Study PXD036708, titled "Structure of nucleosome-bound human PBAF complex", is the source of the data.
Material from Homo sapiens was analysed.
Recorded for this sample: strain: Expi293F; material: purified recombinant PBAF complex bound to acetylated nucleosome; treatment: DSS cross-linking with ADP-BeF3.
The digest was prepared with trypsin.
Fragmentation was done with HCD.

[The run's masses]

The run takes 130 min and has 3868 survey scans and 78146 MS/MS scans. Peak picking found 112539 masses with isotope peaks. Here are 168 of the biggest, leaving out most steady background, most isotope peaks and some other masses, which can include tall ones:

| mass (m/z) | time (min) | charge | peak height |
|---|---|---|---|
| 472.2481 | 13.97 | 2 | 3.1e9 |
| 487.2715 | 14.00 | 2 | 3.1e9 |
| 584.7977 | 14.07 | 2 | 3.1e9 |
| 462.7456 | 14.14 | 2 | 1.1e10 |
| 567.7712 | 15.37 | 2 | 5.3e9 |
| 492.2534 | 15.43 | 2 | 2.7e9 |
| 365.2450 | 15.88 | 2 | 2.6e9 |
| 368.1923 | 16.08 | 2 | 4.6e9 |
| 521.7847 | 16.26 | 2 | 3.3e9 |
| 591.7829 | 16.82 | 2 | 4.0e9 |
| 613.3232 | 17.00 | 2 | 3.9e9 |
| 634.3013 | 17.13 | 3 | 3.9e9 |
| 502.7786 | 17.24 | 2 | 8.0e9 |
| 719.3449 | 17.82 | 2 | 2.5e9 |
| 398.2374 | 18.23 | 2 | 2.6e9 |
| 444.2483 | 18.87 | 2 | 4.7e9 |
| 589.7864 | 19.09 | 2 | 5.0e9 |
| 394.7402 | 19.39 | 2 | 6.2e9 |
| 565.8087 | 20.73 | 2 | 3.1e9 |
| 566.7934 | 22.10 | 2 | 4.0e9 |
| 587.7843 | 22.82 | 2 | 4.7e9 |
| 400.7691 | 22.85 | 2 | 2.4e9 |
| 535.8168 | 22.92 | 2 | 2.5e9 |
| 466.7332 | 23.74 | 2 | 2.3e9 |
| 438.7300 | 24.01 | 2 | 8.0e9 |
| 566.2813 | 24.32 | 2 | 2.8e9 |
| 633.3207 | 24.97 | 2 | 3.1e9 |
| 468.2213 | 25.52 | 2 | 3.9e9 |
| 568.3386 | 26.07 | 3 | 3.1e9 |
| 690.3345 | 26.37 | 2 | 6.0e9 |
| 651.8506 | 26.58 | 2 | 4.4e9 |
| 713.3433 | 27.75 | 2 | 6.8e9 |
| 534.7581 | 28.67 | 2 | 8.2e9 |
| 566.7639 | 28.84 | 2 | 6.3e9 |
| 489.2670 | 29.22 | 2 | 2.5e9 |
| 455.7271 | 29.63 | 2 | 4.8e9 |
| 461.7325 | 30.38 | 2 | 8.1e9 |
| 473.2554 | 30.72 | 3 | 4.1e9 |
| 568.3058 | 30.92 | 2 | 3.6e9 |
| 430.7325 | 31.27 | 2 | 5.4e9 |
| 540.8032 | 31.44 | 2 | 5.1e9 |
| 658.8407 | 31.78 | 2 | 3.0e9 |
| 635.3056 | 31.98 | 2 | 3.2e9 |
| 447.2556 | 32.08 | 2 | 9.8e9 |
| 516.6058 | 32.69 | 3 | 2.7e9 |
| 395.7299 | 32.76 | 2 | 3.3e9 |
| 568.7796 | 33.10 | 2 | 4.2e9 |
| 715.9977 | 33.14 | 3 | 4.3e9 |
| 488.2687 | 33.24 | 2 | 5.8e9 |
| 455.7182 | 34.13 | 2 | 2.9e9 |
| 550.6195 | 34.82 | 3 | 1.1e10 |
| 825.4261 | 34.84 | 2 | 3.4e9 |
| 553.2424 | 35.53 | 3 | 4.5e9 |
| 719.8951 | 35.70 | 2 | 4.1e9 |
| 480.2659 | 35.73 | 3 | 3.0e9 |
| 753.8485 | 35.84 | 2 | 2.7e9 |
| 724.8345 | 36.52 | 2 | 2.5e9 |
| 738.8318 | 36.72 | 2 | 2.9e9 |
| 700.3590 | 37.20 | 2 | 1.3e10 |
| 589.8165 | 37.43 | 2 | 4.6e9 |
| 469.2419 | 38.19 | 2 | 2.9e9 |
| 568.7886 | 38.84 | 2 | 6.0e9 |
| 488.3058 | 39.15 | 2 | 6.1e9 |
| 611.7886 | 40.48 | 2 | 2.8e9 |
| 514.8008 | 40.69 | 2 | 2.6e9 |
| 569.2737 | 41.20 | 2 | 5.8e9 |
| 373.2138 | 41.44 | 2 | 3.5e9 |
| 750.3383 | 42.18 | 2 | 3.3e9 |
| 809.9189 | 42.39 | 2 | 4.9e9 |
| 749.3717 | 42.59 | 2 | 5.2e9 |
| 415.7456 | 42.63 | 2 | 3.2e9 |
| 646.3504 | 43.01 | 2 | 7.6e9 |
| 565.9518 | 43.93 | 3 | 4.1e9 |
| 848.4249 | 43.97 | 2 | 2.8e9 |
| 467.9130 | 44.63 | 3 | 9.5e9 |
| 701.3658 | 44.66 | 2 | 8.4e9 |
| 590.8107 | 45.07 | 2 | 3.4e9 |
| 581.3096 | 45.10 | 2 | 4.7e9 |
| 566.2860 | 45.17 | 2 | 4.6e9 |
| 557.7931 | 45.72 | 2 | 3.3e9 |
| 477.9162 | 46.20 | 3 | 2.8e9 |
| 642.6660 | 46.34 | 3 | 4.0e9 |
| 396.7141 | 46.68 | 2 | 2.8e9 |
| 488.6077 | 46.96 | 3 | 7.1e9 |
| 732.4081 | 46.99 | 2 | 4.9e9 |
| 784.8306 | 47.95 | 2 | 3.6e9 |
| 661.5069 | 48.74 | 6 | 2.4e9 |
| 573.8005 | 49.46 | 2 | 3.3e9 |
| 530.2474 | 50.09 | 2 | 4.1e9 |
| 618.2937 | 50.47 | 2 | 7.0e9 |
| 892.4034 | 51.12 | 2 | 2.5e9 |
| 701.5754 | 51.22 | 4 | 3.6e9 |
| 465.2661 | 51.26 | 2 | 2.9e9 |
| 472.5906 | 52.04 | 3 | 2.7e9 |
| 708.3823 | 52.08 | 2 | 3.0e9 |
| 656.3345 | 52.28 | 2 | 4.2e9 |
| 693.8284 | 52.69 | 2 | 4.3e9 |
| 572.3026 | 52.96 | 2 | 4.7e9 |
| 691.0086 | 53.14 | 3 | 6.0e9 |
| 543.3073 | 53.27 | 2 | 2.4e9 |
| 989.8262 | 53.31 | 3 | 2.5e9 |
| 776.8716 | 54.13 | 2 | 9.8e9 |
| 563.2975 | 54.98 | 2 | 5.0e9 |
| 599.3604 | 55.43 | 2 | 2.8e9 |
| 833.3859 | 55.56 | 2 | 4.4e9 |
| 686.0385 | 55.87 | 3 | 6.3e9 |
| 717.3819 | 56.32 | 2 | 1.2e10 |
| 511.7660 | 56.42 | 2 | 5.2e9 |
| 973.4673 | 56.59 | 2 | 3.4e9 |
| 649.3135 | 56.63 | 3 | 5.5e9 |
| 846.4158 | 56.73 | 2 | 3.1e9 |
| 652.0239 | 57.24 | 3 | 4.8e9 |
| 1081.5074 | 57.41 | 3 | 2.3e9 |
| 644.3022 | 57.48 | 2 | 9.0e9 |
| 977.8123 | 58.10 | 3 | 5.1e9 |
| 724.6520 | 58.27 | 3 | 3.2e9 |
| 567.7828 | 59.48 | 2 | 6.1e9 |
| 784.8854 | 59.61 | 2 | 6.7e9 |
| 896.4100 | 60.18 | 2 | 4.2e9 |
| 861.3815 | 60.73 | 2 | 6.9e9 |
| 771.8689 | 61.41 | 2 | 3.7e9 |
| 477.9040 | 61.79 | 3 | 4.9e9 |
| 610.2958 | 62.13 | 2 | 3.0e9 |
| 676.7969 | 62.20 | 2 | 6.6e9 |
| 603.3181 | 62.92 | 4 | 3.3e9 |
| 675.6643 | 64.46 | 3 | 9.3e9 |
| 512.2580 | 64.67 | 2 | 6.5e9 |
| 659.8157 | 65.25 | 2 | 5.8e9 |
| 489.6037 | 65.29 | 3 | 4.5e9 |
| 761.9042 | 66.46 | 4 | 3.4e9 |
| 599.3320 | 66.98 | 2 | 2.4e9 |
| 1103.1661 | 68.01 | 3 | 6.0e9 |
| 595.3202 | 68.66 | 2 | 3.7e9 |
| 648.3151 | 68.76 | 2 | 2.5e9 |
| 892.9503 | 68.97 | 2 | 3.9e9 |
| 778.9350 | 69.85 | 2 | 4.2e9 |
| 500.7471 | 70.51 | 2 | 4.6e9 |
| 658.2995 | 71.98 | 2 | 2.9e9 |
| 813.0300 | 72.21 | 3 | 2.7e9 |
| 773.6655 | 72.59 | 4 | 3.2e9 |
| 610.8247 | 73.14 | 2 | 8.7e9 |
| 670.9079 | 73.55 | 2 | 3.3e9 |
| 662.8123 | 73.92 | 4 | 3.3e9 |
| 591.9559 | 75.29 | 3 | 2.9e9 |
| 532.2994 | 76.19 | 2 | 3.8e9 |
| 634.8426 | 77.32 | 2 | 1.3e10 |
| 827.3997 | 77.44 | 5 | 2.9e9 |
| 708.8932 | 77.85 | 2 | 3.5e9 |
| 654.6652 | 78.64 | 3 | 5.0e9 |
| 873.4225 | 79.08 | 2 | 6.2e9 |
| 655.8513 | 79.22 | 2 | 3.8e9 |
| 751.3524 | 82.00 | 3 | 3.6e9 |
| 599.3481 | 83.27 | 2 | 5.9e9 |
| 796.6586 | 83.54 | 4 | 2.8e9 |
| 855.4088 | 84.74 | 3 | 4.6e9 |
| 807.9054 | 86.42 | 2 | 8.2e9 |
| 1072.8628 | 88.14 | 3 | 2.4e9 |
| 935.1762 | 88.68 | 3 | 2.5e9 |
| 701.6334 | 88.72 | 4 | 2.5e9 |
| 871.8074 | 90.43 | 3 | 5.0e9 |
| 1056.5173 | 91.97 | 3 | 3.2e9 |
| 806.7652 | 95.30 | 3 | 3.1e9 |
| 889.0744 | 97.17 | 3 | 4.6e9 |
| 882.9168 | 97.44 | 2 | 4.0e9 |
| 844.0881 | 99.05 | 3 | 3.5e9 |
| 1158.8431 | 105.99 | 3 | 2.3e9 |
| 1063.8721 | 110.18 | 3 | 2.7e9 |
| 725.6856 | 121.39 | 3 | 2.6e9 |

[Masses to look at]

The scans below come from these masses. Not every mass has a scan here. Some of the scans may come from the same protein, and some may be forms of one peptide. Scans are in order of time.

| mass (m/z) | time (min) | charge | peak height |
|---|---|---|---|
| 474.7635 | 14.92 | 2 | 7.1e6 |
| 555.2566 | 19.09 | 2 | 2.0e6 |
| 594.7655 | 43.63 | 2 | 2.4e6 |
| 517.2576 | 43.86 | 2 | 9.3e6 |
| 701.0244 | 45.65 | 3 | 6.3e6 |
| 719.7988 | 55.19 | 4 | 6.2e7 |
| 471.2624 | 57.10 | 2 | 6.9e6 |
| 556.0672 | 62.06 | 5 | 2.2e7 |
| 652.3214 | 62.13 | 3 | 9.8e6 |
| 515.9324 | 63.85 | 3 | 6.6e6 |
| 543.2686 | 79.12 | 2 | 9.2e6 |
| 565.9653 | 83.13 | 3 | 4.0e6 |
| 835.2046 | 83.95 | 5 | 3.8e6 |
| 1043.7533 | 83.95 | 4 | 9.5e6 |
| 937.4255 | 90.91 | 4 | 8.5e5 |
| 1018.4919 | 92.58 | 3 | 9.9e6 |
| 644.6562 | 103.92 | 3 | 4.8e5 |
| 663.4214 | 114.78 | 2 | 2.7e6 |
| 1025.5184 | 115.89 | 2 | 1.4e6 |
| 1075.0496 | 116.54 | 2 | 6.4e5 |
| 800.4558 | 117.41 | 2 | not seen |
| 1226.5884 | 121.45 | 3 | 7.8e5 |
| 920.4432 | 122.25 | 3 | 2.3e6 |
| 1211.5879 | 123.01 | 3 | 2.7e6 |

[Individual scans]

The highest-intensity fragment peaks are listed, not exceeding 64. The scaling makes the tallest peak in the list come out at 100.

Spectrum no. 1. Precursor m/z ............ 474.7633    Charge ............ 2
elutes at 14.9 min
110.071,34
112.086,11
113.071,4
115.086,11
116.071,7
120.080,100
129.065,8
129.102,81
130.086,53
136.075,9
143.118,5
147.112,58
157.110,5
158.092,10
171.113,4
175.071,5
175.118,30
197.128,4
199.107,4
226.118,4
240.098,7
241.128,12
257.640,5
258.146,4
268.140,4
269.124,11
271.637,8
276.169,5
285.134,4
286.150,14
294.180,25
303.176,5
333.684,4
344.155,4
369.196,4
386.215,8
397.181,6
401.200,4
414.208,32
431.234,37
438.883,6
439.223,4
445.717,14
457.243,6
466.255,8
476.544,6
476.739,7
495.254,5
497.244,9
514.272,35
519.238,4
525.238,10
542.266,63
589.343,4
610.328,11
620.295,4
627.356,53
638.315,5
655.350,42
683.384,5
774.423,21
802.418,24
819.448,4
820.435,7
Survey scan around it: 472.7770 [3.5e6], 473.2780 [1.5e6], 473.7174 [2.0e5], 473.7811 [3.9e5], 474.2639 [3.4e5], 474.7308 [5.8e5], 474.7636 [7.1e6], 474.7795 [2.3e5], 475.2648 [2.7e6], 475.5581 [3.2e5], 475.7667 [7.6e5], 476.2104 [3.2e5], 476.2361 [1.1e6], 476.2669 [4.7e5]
ID: REQQLFK (0.99)
Peak annotations: imm. R-NH3 (112.086); imm. F (120.080); y1-H2O (129.102); y1-NH3 (130.086); y1 (147.112); b2-H2O (268.140); b2-NH3 (269.124); b4++ (271.637); y2-H2O (276.169); b2 (286.150); y2 (294.180); a3 (386.215); b3-NH3 (397.181); b3 (414.208); prec-NH3++ (466.255); a4 (514.272); b4-NH3 (525.238); b4 (542.266); a5 (627.356); b5 (655.350); a6 (774.423); b6 (802.418)

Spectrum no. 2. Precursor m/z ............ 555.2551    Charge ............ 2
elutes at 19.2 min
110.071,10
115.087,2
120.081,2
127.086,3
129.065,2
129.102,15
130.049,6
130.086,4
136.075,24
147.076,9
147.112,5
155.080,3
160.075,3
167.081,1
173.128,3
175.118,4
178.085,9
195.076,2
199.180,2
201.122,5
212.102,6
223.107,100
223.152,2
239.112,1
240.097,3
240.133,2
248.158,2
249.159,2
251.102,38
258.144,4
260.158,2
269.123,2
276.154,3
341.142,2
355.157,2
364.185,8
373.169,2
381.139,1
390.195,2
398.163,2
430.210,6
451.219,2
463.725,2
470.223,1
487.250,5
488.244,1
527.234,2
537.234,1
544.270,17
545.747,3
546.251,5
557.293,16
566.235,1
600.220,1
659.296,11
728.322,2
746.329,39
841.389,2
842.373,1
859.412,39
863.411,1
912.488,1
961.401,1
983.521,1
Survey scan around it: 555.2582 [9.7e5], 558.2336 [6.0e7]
ID: SYLSDGPNEK (0.99)
Peak annotations: int. GP-CO (127.086); y1-H2O (129.102); y1-NH3 (130.086); imm. Y (136.075); y1 (147.112); int. GP (155.080); int. LS-CO (173.128); int. LS (201.122); int. PN (212.102); a2 (223.107); b2 (251.102); y2-H2O (258.144); int. GPN (269.123); y2 (276.154); int. PNE (341.142); b3 (364.185); y3-NH3 (373.169); y3 (390.195); int. GPNE (398.163); y8++ (430.210); b4 (451.219); y4-NH3 (470.223); y4 (487.250); y5 (544.270); prec-H2O++ (546.251); y6 (659.296); y7-H2O (728.322); y7 (746.329); y8 (859.412)

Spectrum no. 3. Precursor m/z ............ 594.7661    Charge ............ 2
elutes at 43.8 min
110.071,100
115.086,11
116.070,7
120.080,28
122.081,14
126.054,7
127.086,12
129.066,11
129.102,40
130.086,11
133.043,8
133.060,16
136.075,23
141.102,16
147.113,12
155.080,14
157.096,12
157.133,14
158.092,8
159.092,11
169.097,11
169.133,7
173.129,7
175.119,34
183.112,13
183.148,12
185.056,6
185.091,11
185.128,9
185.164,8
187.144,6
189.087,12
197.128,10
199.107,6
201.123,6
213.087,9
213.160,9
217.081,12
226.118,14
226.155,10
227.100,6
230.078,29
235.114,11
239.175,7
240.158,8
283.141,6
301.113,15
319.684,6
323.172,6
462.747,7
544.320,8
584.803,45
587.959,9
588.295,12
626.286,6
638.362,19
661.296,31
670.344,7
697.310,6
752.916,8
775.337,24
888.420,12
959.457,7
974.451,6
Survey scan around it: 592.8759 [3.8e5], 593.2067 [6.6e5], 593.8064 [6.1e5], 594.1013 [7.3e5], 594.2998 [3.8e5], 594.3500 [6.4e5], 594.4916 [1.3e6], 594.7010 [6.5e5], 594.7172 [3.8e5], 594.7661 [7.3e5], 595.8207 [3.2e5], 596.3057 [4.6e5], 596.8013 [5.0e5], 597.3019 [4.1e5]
ID: NN[+0.9840]ALNPEEMR (0.65) / N[+0.9840]NALNPEEMR (0.30)
Peak annotations for the leading candidate: y1-NH3 (158.092); y1 (175.119); b2 (230.078); b3 (301.113); y5 (661.296); y6 (775.337); y7 (888.420); y8 (959.457)

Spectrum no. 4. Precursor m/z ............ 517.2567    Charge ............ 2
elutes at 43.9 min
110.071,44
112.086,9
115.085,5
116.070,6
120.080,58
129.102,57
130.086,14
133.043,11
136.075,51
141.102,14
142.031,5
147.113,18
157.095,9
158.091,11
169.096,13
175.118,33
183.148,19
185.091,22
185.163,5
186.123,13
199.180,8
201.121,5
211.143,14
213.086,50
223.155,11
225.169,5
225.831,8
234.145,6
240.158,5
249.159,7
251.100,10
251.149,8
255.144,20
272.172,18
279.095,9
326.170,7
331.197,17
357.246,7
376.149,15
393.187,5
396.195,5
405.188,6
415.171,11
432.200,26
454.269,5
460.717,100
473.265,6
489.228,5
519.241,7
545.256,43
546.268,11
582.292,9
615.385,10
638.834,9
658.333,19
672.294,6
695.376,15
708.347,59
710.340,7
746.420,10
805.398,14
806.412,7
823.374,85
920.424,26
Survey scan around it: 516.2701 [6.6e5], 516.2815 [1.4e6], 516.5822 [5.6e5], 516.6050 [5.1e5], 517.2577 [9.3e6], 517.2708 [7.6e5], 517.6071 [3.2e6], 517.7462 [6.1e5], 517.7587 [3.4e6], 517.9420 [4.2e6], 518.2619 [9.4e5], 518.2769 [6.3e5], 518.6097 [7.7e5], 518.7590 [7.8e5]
ID: LPDYIC[+57.0215]PR (0.99)
Peak annotations: imm. R-NH3 (112.086); imm. C(cam) (133.043); imm. Y (136.075); y1-NH3 (158.091); y1 (175.118); a2 (183.148); int. PD-CO (185.091); b2 (211.143); int. PD (213.086); int. DY-CO (251.100); y2-NH3 (255.144); y2 (272.172); int. DY (279.095); b3 (326.170); int. PDY (376.149); y3-NH3 (415.171); y3 (432.200); y7++ (460.717); b4 (489.228); y5 (708.347); y6 (823.374); y7 (920.424)

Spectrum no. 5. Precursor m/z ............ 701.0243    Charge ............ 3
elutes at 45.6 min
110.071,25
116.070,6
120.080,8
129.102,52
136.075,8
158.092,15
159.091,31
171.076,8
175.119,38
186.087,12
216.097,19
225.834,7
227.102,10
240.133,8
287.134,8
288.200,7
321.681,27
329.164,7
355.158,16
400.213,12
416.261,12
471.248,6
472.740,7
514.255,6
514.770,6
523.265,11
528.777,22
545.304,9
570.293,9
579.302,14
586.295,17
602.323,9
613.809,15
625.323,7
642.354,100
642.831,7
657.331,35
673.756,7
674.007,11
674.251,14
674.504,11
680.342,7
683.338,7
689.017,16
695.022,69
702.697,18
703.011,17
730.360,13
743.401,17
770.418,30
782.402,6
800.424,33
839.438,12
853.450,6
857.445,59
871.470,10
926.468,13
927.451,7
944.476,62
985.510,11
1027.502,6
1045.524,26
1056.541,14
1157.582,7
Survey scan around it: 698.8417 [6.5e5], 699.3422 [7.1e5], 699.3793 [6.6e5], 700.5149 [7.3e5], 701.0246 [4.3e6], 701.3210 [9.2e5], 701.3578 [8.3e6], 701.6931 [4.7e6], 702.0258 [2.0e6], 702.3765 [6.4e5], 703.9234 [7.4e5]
ID: KEAAWAITNATSGGTPEQIR (0.99)
Peak annotations: y1-NH3 (158.092); imm. W (159.091); y1 (175.119); int. NA (186.087); int. TN (216.097); int. PE (227.102); b2-H2O (240.133); int. TNA (287.134); y2 (288.200); y5++ (321.681); int. PEQ (355.158); b4 (400.213); y3 (416.261); y9++ (472.740); y10-H2O++ (514.255); y10++ (523.265); b10++ (528.777); y4 (545.304); b11-H2O++ (570.293); b11++ (579.302); b5 (586.295); b12-H2O++ (613.809); y5-NH3 (625.323); y5 (642.354); b6 (657.331); prec-H2O+++ (695.022); b15++ (730.360); y6 (743.401); b7 (770.418); y7-H2O (782.402); y7 (800.424); y8-H2O (839.438); b8-H2O (853.450); y8 (857.445); b8 (871.470); y9-H2O (926.468); y9-NH3 (927.451); y9 (944.476); b9 (985.510); y10-H2O (1027.502); y10 (1045.524); b10 (1056.541); b11 (1157.582)

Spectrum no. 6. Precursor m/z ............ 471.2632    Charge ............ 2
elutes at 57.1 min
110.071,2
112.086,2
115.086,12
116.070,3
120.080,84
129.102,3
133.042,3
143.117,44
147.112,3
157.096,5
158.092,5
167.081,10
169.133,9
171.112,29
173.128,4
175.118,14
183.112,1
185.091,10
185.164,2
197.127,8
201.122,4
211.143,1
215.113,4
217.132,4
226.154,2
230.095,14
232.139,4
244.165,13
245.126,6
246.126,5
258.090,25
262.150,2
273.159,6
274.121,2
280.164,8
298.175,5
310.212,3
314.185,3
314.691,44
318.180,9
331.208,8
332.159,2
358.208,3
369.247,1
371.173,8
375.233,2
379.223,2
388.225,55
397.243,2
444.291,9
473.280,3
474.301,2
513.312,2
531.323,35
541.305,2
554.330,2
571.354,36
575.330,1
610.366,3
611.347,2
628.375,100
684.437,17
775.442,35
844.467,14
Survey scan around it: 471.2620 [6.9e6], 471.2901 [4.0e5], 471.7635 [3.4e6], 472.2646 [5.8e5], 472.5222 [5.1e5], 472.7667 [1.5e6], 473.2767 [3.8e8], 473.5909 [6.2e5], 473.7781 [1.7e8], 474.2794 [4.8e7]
ID: PC[+57.0215]LPVLSR (0.99)
Peak annotations: imm. R-NH3 (112.086); imm. C(cam) (133.042); y1-NH3 (158.092); y1 (175.118); a2 (230.095); y2-NH3 (245.126); b2 (258.090); y2 (262.150); y3-NH3 (358.208); b3 (371.173); y3 (375.233); y4 (474.301); y5-NH3 (554.330); y5 (571.354); y6 (684.437); y7 (844.467)

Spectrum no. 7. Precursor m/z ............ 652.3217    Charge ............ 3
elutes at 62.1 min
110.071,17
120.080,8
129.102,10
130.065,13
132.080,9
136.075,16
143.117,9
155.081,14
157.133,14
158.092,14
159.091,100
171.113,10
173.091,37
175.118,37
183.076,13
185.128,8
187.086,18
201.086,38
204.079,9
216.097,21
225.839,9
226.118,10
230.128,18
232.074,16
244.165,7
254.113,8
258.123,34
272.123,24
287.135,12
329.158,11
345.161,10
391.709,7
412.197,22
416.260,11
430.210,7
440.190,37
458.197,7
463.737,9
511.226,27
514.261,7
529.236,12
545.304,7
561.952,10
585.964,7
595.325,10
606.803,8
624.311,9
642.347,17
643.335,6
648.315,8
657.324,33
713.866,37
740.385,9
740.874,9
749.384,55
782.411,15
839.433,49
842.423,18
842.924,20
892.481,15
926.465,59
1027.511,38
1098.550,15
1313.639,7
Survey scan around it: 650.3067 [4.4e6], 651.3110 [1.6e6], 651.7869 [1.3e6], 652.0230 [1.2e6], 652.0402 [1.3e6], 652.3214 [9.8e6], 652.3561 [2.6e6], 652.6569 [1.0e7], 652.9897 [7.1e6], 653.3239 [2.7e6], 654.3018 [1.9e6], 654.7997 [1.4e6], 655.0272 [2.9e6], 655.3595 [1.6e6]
Against scan 5, this peptide measures about 146.11 Da lighter. Shared peaks include that scan's y1, y3 and y4.
ID: EAAWAITNATSGGT[-18.0106]PEQIR (0.85)
Peak annotations: int. AI-CO (157.133); y1-NH3 (158.092); imm. W (159.091); a2 (173.091); y1 (175.118); b2-H2O (183.076); int. AI (185.128); b2 (201.086); int. TN (216.097); int. AW-CO (230.128); b3-H2O (254.113); int. AW (258.123); b3 (272.123); int. TNA (287.135); int. AAW (329.158); y7++ (391.709); y3 (416.260); a4 (430.210); b4-H2O (440.190); b4 (458.197); y9++ (463.737); b5-H2O (511.226); y10++ (514.261); b5 (529.236); y4 (545.304); y16+++ (561.952); y12++ (606.803); b6-H2O (624.311); y13-H2O++ (648.315); y13++ (657.324); y14++ (713.866); y15-H2O++ (740.385); y15-NH3++ (740.874); y15++ (749.384); y7 (782.411); y8 (839.433); y16++ (842.423); y16++ M+1 (842.924); y9 (926.465); y10 (1027.511); y11 (1098.550); y13 (1313.639)

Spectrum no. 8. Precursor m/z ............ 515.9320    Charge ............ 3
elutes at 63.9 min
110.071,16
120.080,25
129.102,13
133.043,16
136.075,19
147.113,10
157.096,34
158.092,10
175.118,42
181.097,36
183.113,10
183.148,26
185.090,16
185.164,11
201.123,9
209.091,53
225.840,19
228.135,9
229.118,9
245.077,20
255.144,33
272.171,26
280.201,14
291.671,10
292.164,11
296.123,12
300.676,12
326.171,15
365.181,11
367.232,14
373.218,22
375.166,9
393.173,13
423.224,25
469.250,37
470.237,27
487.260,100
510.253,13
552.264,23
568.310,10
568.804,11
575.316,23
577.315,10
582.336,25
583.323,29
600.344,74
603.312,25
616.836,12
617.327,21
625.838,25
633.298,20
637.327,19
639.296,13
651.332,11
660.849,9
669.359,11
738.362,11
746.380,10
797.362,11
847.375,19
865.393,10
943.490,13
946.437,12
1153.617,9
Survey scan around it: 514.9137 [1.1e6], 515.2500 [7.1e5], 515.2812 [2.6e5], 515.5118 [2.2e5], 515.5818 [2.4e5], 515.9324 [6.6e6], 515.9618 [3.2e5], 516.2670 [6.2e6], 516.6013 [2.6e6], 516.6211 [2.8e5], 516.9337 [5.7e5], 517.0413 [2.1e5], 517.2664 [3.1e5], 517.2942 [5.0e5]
ID: E[-18.0106]PSPPIDEVINTPR (0.45) / EPS[-18.0106]PPIDEVINTPR (0.40)
Peak annotations for the leading candidate: int. PS-CO (157.096); y1-NH3 (158.092); y1 (175.118); a2 (181.097); int. PS (185.090); int. ID-CO (201.123); b2 (209.091); int. IN (228.135); int. ID (229.118); int. DE (245.077); y2-NH3 (255.144); y2 (272.171); y5-H2O++ (291.671); y5-NH3++ (292.164); b3 (296.123); y5++ (300.676); int. PID (326.171); a4 (365.181); y3 (373.218); b4-H2O (375.166); b4 (393.173); int. PPID (423.224); y4-H2O (469.250); y4-NH3 (470.237); y4 (487.260); prec-NH3+++ (510.253); int. PPIDE (552.264); y10-H2O++ (568.310); y10-NH3++ (568.804); a6 (575.316); y10++ (577.315); y5-H2O (582.336); y5-NH3 (583.323); y5 (600.344); b6 (603.312); y11-H2O++ (616.836); y11-NH3++ (617.327); y11++ (625.838); int. PPIDEV (651.332); y12++ (669.359); b8 (847.375); y10 (1153.617)

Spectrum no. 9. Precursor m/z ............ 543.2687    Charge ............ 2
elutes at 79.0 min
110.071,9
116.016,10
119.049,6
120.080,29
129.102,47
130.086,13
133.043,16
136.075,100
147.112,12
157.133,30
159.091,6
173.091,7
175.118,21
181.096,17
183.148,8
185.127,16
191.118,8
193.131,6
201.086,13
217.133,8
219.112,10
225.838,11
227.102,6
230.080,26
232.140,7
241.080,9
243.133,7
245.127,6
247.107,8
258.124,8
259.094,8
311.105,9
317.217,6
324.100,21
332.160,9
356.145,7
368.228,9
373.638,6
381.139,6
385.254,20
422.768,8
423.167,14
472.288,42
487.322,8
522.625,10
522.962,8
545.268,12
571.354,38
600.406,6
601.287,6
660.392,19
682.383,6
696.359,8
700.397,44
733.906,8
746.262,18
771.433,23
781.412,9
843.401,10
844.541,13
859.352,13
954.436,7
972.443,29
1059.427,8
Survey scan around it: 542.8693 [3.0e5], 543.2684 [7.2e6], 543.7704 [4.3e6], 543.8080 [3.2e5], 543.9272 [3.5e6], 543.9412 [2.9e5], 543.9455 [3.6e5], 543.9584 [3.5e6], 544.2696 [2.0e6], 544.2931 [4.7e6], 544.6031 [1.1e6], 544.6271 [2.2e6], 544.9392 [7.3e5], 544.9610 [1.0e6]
ID: no confident match

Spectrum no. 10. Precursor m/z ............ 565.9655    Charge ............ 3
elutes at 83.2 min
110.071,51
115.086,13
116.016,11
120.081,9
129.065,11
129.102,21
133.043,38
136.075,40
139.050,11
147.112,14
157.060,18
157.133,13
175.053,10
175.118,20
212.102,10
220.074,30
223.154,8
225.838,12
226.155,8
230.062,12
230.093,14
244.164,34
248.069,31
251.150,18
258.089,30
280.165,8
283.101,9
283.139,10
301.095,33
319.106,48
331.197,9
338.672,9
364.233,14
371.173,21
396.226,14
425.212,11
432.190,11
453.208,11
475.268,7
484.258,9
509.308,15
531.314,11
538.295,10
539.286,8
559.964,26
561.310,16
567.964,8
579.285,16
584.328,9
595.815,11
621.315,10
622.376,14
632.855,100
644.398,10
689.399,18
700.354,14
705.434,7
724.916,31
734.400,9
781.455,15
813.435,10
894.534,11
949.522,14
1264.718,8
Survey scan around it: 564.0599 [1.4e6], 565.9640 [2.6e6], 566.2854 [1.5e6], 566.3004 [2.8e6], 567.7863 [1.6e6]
ID: C[+57.0215]SALPC[+57.0215]LLHLLSSPK (0.99)
Peak annotations: imm. H (110.071); y1-H2O (129.102); a1 (133.043); y1 (147.112); a2 (220.074); int. LH-CO (223.154); y2-H2O (226.155); y2 (244.164); b2 (248.069); int. LH (251.150); int. PC[+57.0215] (258.089); b3-H2O (301.095); b3 (319.106); y3 (331.197); int. LLH (364.233); int. LPC[+57.0215] (371.173); b4 (432.190); int. LPC[+57.0215]L (484.258); y5 (531.314); prec-H2O+++ (559.964); y10++ (584.328); int. PC[+57.0215]LLH (621.315); y11++ (632.855); y6 (644.398); y12++ (689.399); y13++ (724.916); int. PC[+57.0215]LLHL (734.400); y7 (781.455); y8 (894.534)

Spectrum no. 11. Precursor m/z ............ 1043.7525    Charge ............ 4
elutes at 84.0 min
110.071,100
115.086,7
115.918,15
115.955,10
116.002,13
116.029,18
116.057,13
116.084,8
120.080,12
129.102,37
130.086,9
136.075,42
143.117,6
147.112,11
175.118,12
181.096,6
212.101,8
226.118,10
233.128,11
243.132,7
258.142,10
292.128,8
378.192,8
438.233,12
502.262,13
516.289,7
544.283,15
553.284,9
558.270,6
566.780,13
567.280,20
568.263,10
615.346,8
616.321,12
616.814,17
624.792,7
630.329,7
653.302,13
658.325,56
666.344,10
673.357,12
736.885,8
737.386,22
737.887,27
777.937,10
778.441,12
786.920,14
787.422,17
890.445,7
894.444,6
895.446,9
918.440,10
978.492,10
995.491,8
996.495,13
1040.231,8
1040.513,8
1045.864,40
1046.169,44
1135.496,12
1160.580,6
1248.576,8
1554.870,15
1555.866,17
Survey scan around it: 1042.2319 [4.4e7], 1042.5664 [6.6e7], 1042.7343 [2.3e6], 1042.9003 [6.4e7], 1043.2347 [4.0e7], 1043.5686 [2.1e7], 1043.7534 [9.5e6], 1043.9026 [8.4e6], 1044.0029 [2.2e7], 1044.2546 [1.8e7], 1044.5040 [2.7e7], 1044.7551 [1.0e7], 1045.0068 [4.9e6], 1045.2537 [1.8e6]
ID: RSGSGVNPYC[+57.0215]GLIEEAYGLDKIEFLQSHENQEIYQK (0.90)
Peak annotations: imm. H (110.071); imm. F (120.080); y1-H2O (129.102); y1-NH3 (130.086); imm. Y (136.075); y1 (147.112); y2-NH3 (258.142); int. AYG (292.128); b8++ (378.192); y3 (438.233); a6 (516.289); b6 (544.283); b12++ (624.792); a7 (630.329); b7 (658.325); a9 (890.445); b9 (918.440); b27+++ (995.491); b11 (1135.496); b12 (1248.576)

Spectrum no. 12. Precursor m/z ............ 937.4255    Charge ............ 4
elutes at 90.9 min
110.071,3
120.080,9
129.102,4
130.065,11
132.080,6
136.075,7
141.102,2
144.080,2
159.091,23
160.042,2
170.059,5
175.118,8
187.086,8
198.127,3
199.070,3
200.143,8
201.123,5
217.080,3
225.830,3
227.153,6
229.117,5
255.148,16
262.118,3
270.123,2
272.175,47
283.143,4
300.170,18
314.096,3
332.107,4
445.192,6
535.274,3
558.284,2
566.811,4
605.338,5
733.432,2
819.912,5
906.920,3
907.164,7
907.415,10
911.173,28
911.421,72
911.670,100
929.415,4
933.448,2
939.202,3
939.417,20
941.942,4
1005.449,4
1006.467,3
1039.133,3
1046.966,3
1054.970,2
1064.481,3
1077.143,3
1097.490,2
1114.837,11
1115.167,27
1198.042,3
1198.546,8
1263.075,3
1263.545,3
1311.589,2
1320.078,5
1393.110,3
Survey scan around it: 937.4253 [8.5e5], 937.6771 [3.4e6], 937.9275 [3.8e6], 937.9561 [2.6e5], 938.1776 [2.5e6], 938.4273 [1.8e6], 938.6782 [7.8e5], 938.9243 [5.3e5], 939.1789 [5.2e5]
ID: unknown

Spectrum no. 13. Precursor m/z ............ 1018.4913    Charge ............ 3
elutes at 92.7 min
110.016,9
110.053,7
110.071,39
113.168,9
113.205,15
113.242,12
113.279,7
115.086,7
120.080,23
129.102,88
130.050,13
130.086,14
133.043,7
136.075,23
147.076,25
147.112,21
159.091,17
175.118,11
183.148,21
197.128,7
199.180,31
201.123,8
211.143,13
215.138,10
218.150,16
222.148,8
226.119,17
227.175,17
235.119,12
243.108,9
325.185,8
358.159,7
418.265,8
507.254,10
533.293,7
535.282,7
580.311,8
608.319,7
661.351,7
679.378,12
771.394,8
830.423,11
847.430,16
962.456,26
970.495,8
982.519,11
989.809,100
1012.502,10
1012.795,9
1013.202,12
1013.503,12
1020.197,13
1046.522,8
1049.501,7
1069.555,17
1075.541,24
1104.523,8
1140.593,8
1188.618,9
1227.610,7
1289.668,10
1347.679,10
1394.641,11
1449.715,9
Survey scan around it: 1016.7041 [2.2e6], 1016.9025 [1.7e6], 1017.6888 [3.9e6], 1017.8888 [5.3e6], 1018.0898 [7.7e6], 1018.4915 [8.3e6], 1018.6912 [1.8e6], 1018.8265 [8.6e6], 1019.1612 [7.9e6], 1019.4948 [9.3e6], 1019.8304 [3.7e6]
ID: ILEDEPHSKDETPLC[+57.0215]TLLDWQDSLAK (0.99)
Peak annotations: imm. H (110.071); y1-H2O (129.102); y1-NH3 (130.086); imm. C(cam) (133.043); y1 (147.112); imm. W (159.091); a2 (199.180); y2-NH3 (201.123); y2 (218.150); b2 (227.175); int. LED (358.159); y4 (418.265); y5 (533.293); y6 (661.351); y14++ (830.423); y7 (847.430); y8 (962.456); b18++ (1046.522); y9 (1075.541); y10 (1188.618); y21++ (1227.610); y11 (1289.668); b12 (1394.641); y12 (1449.715)

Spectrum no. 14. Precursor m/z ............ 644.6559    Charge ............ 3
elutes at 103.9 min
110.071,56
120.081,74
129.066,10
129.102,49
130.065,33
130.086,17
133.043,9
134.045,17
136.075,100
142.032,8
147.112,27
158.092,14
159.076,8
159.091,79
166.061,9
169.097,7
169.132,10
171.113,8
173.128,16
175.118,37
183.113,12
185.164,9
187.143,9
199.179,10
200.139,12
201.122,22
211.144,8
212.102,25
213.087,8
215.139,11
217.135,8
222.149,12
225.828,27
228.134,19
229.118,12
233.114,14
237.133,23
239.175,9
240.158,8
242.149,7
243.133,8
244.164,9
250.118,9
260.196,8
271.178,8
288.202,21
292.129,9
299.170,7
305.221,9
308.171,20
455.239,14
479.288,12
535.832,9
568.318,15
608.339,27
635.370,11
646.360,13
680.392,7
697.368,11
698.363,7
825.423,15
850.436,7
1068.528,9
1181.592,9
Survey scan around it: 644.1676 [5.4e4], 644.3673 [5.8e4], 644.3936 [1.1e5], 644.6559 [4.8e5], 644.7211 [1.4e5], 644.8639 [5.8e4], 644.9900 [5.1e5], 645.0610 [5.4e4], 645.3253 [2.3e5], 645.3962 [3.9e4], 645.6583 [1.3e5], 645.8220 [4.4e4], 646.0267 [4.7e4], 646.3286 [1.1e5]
ID: unknown

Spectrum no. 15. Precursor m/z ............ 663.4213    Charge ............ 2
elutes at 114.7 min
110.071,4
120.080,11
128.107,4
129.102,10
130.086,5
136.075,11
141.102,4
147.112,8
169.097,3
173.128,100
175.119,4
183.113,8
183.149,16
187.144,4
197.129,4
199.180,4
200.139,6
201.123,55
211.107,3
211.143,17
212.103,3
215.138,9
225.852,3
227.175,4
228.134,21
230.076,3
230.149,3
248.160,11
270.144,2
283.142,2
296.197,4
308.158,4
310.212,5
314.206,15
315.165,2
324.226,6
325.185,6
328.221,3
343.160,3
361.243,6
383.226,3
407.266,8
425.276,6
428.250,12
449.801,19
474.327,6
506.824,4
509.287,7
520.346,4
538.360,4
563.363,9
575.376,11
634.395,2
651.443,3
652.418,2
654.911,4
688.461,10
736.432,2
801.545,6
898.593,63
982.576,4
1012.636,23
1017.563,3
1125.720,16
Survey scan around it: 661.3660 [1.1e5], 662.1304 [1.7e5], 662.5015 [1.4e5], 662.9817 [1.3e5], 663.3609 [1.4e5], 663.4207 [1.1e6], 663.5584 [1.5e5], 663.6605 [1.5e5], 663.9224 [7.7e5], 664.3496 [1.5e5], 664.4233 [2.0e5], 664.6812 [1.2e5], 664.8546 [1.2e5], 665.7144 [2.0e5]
ID: SILNPLLTLLTK (0.99)
Peak annotations: y1-H2O (129.102); y1-NH3 (130.086); y1 (147.112); a2 (173.128); b2-H2O (183.113); int. PL-CO (183.149); int. LT-CO (187.144); int. LT-H2O (197.129); int. IL-CO (199.180); int. LN-CO (200.139); b2 (201.123); int. PL (211.143); int. NP (212.103); int. LT (215.138); int. IL (227.175); int. LN (228.134); y2-H2O (230.149); y2 (248.160); b3-H2O (296.197); int. LLT-H2O (310.212); b3 (314.206); int. PLL (324.226); int. LNP (325.185); int. LLT (328.221); y3 (361.243); int. PLLT (425.276); b4 (428.250); y8++ (449.801); y4 (474.327); y9++ (506.824); int. PLLTL (538.360); y10++ (563.363); y5 (575.376); int. PLLTLL (651.443); prec-NH3++ (654.911); y6 (688.461); y7 (801.545); y8 (898.593); y9 (1012.636); y10 (1125.720)

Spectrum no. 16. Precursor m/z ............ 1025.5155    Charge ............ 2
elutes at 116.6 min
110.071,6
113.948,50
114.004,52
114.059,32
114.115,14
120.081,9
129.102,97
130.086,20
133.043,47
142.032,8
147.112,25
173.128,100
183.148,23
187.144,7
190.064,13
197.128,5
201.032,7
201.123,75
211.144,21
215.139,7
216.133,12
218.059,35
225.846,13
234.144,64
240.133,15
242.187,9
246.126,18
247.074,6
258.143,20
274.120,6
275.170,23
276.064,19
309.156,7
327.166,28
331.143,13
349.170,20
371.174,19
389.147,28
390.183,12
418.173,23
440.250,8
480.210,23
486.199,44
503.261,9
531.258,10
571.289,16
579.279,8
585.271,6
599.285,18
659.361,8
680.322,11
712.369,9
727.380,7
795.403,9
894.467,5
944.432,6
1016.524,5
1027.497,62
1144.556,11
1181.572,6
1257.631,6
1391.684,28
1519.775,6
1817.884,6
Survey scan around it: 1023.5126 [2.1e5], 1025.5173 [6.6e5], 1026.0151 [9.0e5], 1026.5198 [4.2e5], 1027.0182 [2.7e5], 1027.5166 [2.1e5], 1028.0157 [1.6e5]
ID: SLGC[+57.0215]IKPLC[+57.0215]DLLTVMDSK (0.99)
Peak annotations: y1-H2O (129.102); y1-NH3 (130.086); imm. C(cam) (133.043); y1 (147.112); a2 (173.128); b2 (201.123); y2-H2O (216.133); y2 (234.144); b3-H2O (240.133); b3 (258.143); int. LGC[+57.0215] (331.143); y3 (349.170); int. PLC[+57.0215] (371.174); int. LC[+57.0215]D (389.147); b4 (418.173); y4 (480.210); int. PLC[+57.0215]D (486.199); a5 (503.261); b5 (531.258); y5 (579.279); int. PLC[+57.0215]DL (599.285); y6 (680.322); int. PLC[+57.0215]DLL (712.369); b13-H2O++ (727.380); prec-H2O++ (1016.524); b10 (1144.556); b11 (1257.631); y12 (1391.684); y13 (1519.775)

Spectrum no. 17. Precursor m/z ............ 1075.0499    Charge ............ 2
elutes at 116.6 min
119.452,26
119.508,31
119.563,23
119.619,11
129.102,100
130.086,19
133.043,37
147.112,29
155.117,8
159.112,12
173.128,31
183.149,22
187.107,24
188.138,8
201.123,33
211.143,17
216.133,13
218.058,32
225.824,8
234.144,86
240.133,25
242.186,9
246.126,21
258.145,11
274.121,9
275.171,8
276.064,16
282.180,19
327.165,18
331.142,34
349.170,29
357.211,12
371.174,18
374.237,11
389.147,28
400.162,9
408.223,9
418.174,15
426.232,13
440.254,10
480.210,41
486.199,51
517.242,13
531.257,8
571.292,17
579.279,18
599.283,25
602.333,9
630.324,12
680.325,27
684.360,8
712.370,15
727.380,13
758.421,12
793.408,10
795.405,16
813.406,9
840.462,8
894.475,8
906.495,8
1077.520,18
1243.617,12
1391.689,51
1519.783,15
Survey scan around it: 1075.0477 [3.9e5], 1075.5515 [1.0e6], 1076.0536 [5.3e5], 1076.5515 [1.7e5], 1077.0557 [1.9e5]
Compared with scan 16, the neutral mass is about 99.07 Da heavier. Recurring here: scan 16's y1, y2, y3, y4, y5, y6, y12 and y13. Shifted by that mass: scan 16's b3 to 357.211 (b4 here), b4 to 517.242 (b5 here), b5 to 630.324 (b6 here), b10 to 1243.617 (b11 here).
ID: VSLGC[+57.0215]IKPLC[+57.0215]DLLTVMDSK (0.99)
Peak annotations: y1-H2O (129.102); y1-NH3 (130.086); imm. C(cam) (133.043); y1 (147.112); a2 (159.112); b2 (187.107); y2-H2O (216.133); y2 (234.144); int. SLG-H2O (240.133); int. SLG (258.145); b3-H2O (282.180); int. LGC[+57.0215] (331.142); y3 (349.170); b4 (357.211); int. PLC[+57.0215] (371.174); int. LC[+57.0215]D (389.147); int. SLGC[+57.0215] (418.174); y4 (480.210); int. PLC[+57.0215]D (486.199); b5 (517.242); y5 (579.279); int. PLC[+57.0215]DL (599.283); a6 (602.333); b6 (630.324); y6 (680.325); int. PLC[+57.0215]DLL (712.370); b7 (758.421); y7 (793.408); y8 (906.495); b11 (1243.617); y12 (1391.689); y13 (1519.783)

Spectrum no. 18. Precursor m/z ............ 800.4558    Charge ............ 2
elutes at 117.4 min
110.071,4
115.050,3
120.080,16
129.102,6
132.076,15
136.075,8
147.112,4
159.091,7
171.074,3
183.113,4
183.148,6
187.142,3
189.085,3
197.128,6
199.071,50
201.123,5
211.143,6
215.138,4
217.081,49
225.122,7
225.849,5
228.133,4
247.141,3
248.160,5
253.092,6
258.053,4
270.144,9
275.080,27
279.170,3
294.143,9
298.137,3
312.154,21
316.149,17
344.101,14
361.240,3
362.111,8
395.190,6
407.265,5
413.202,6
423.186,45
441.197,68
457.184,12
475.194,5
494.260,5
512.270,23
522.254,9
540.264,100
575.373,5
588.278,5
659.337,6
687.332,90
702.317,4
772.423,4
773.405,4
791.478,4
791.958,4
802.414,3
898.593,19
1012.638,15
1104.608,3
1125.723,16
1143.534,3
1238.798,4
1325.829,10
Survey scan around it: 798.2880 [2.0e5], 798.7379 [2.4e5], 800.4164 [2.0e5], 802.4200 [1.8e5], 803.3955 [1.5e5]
Compared with scan 15, this peptide measures about 274.07 Da heavier. Recurring here: scan 15's y1, y2, y3, y5, y8, y9 and y10. Moved by the same mass: scan 15's b2 to 475.194 (b4 here), b3 to 588.278 (b5 here), b4 to 702.317 (b6 here).
ID: NC[+57.0215]SILNPLLTLLTK (0.99)
Peak annotations: y1-H2O (129.102); y1 (147.112); y2 (248.160); b2-NH3 (258.053); b2 (275.080); b3-H2O (344.101); y3 (361.240); b3 (362.111); b4-H2O (457.184); b4 (475.194); y5 (575.373); b5 (588.278); b6 (702.317); y8 (898.593); y9 (1012.638); y10 (1125.723); y11 (1238.798); y12 (1325.829)

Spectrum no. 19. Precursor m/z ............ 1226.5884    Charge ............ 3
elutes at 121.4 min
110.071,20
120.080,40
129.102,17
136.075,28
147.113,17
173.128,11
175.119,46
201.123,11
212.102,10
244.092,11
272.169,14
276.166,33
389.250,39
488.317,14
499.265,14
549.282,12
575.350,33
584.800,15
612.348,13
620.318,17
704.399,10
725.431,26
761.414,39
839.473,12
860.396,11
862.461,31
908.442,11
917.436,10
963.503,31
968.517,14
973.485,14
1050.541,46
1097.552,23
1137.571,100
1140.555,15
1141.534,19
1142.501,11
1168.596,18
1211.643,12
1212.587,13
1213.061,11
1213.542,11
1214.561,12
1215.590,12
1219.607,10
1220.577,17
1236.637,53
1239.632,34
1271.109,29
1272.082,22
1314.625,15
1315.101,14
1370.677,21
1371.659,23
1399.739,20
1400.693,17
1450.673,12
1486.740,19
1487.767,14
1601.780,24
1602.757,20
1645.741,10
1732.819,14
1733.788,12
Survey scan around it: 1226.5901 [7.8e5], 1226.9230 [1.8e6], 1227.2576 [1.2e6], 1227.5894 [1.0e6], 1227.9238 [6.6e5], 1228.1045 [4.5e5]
ID: RNVELINEEAAMFDSLLMDSYVSSTTGESVITR (0.99)
Peak annotations: imm. F (120.080); imm. Y (136.075); int. SL-CO (173.128); y1 (175.119); int. SL (201.123); int. NE (244.092); y2 (276.166); y3 (389.250); y4 (488.317); b4 (499.265); b9++ (549.282); y5 (575.350); b10++ (584.800); b5 (612.348); b11++ (620.318); y6 (704.399); b6 (725.431); y7 (761.414); b7 (839.473); b15++ (860.396); y8 (862.461); b16-NH3++ (908.442); y9 (963.503); b8 (968.517); b17++ (973.485); y10 (1050.541); b9 (1097.552); y11 (1137.571); b10 (1168.596); a11 (1211.643); b21-NH3++ (1213.061); y12-NH3 (1219.607); prec-H2O+++ (1220.577); y12 (1236.637); b11 (1239.632); b22++ (1271.109); b23++ (1314.625); b12 (1370.677); b26-NH3++ (1450.673); y14 (1486.740); y15 (1601.780); y16 (1732.819)

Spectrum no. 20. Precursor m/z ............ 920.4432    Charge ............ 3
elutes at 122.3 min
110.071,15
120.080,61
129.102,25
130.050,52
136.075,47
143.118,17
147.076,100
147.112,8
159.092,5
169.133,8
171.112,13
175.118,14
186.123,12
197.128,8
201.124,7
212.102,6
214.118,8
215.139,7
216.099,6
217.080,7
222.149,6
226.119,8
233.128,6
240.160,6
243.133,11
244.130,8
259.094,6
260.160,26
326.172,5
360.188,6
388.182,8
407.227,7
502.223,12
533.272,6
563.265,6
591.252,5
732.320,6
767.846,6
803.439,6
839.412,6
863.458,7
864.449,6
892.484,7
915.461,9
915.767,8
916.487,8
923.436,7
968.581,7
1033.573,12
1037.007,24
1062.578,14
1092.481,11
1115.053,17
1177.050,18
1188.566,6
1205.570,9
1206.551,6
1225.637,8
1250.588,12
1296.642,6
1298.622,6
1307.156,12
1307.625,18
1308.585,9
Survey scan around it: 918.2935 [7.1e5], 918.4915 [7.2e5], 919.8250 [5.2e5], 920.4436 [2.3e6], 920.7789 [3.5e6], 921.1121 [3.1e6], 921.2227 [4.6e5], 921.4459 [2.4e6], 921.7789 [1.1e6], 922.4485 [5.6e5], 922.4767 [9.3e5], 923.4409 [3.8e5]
ID: SGSGVNPYC[+57.0215]GLIEEAYGLDKIEFLQ (0.90)
Peak annotations: imm. F (120.080); y1-NH3 (130.050); imm. Y (136.075); int. GL-CO (143.118); y1 (147.076); int. GL (171.112); int. VN-CO (186.123); int. NP (212.102); int. VN (214.118); y2-NH3 (243.133); int. DK (244.130); int. EE (259.094); y2 (260.160); a5 (360.188); b5 (388.182); y3 (407.227); b6 (502.223); y7 (892.484); y9 (1062.578); b11 (1092.481); b22++ (1177.050); b12 (1205.570); y10 (1225.637); b23++ (1250.588); b24-NH3++ (1298.622); b24++ (1307.156)

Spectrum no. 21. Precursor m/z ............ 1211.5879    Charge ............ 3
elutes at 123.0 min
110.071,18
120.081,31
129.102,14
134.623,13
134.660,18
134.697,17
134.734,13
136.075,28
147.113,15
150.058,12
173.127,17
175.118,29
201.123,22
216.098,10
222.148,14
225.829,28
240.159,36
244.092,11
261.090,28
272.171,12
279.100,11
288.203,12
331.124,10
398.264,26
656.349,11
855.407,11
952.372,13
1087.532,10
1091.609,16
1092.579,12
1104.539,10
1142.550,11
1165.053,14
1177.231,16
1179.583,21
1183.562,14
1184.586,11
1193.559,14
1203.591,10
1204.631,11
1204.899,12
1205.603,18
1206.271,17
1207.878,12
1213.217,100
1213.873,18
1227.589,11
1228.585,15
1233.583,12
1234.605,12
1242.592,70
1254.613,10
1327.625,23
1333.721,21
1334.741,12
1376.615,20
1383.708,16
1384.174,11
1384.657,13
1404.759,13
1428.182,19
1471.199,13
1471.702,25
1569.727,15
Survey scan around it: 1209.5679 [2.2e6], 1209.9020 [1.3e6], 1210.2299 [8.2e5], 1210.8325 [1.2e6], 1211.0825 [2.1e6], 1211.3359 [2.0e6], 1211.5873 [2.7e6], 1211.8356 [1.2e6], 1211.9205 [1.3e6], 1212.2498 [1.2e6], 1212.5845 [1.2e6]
ID: unknown

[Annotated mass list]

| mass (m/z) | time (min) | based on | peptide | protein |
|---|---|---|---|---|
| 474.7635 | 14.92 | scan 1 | REQQLFK | KPNA6 |
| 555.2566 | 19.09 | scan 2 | SYLSDGPNEK | KPNA6 |
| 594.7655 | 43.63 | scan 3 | NN[+0.9840]ALNPEEMR (site uncertain) | KPNA6 |
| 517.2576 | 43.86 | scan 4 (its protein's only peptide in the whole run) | LPDYIC[+57.0215]PR | RNF126 (rests on one peptide) |
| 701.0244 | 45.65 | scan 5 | KEAAWAITNATSGGTPEQIR | KPNA6 (or a close relative) |
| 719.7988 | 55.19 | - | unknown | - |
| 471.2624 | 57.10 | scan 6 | PC[+57.0215]LPVLSR | KPNA6 |
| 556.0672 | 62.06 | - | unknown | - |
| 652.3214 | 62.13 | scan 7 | EAAWAITNATSGGT[-18.0106]PEQIR | KPNA6 (or a close relative) |
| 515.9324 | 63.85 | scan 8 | E[-18.0106]PSPPIDEVINTPR (site uncertain) | KPNA6 |
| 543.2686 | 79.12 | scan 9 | unknown | - |
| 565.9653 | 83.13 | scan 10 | C[+57.0215]SALPC[+57.0215]LLHLLSSPK | KPNA6 (or a close relative) |
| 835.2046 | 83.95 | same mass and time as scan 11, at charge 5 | RSGSGVNPYC[+57.0215]GLIEEAYGLDKIEFLQSHENQEIYQK | KPNA6 |
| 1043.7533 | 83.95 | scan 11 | RSGSGVNPYC[+57.0215]GLIEEAYGLDKIEFLQSHENQEIYQK | KPNA6 |
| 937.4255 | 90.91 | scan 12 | unknown | - |
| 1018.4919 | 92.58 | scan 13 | ILEDEPHSKDETPLC[+57.0215]TLLDWQDSLAK | ARID1A |
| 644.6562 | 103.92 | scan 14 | unknown | - |
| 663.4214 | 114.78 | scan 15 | SILNPLLTLLTK | KPNA6 |
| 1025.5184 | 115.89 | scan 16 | SLGC[+57.0215]IKPLC[+57.0215]DLLTVMDSK | KPNA6 |
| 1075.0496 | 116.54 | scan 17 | VSLGC[+57.0215]IKPLC[+57.0215]DLLTVMDSK | KPNA6 |
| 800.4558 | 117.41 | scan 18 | NC[+57.0215]SILNPLLTLLTK | KPNA6 |
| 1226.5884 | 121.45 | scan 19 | RNVELINEEAAMFDSLLMDSYVSSTTGESVITR | KPNA6 |
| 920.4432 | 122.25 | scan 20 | SGSGVNPYC[+57.0215]GLIEEAYGLDKIEFLQ | KPNA6 |
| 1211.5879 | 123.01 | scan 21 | unknown | - |

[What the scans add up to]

- Scans 1, 2, 3, 5, 6, 7, 8, 10, 11, 15, 16, 17, 18, 19 and 20: 15 peptides of Importin subunit alpha-7 (KPNA6, O60684). These scans cover residues 19-28, 43-49, 51-83, 111-124, 207-220, 252-259, 277-286, 335-349, 396-415, 418-436 and 458-493 of its 536 residues. 3 of the peptides could also come from a close relative.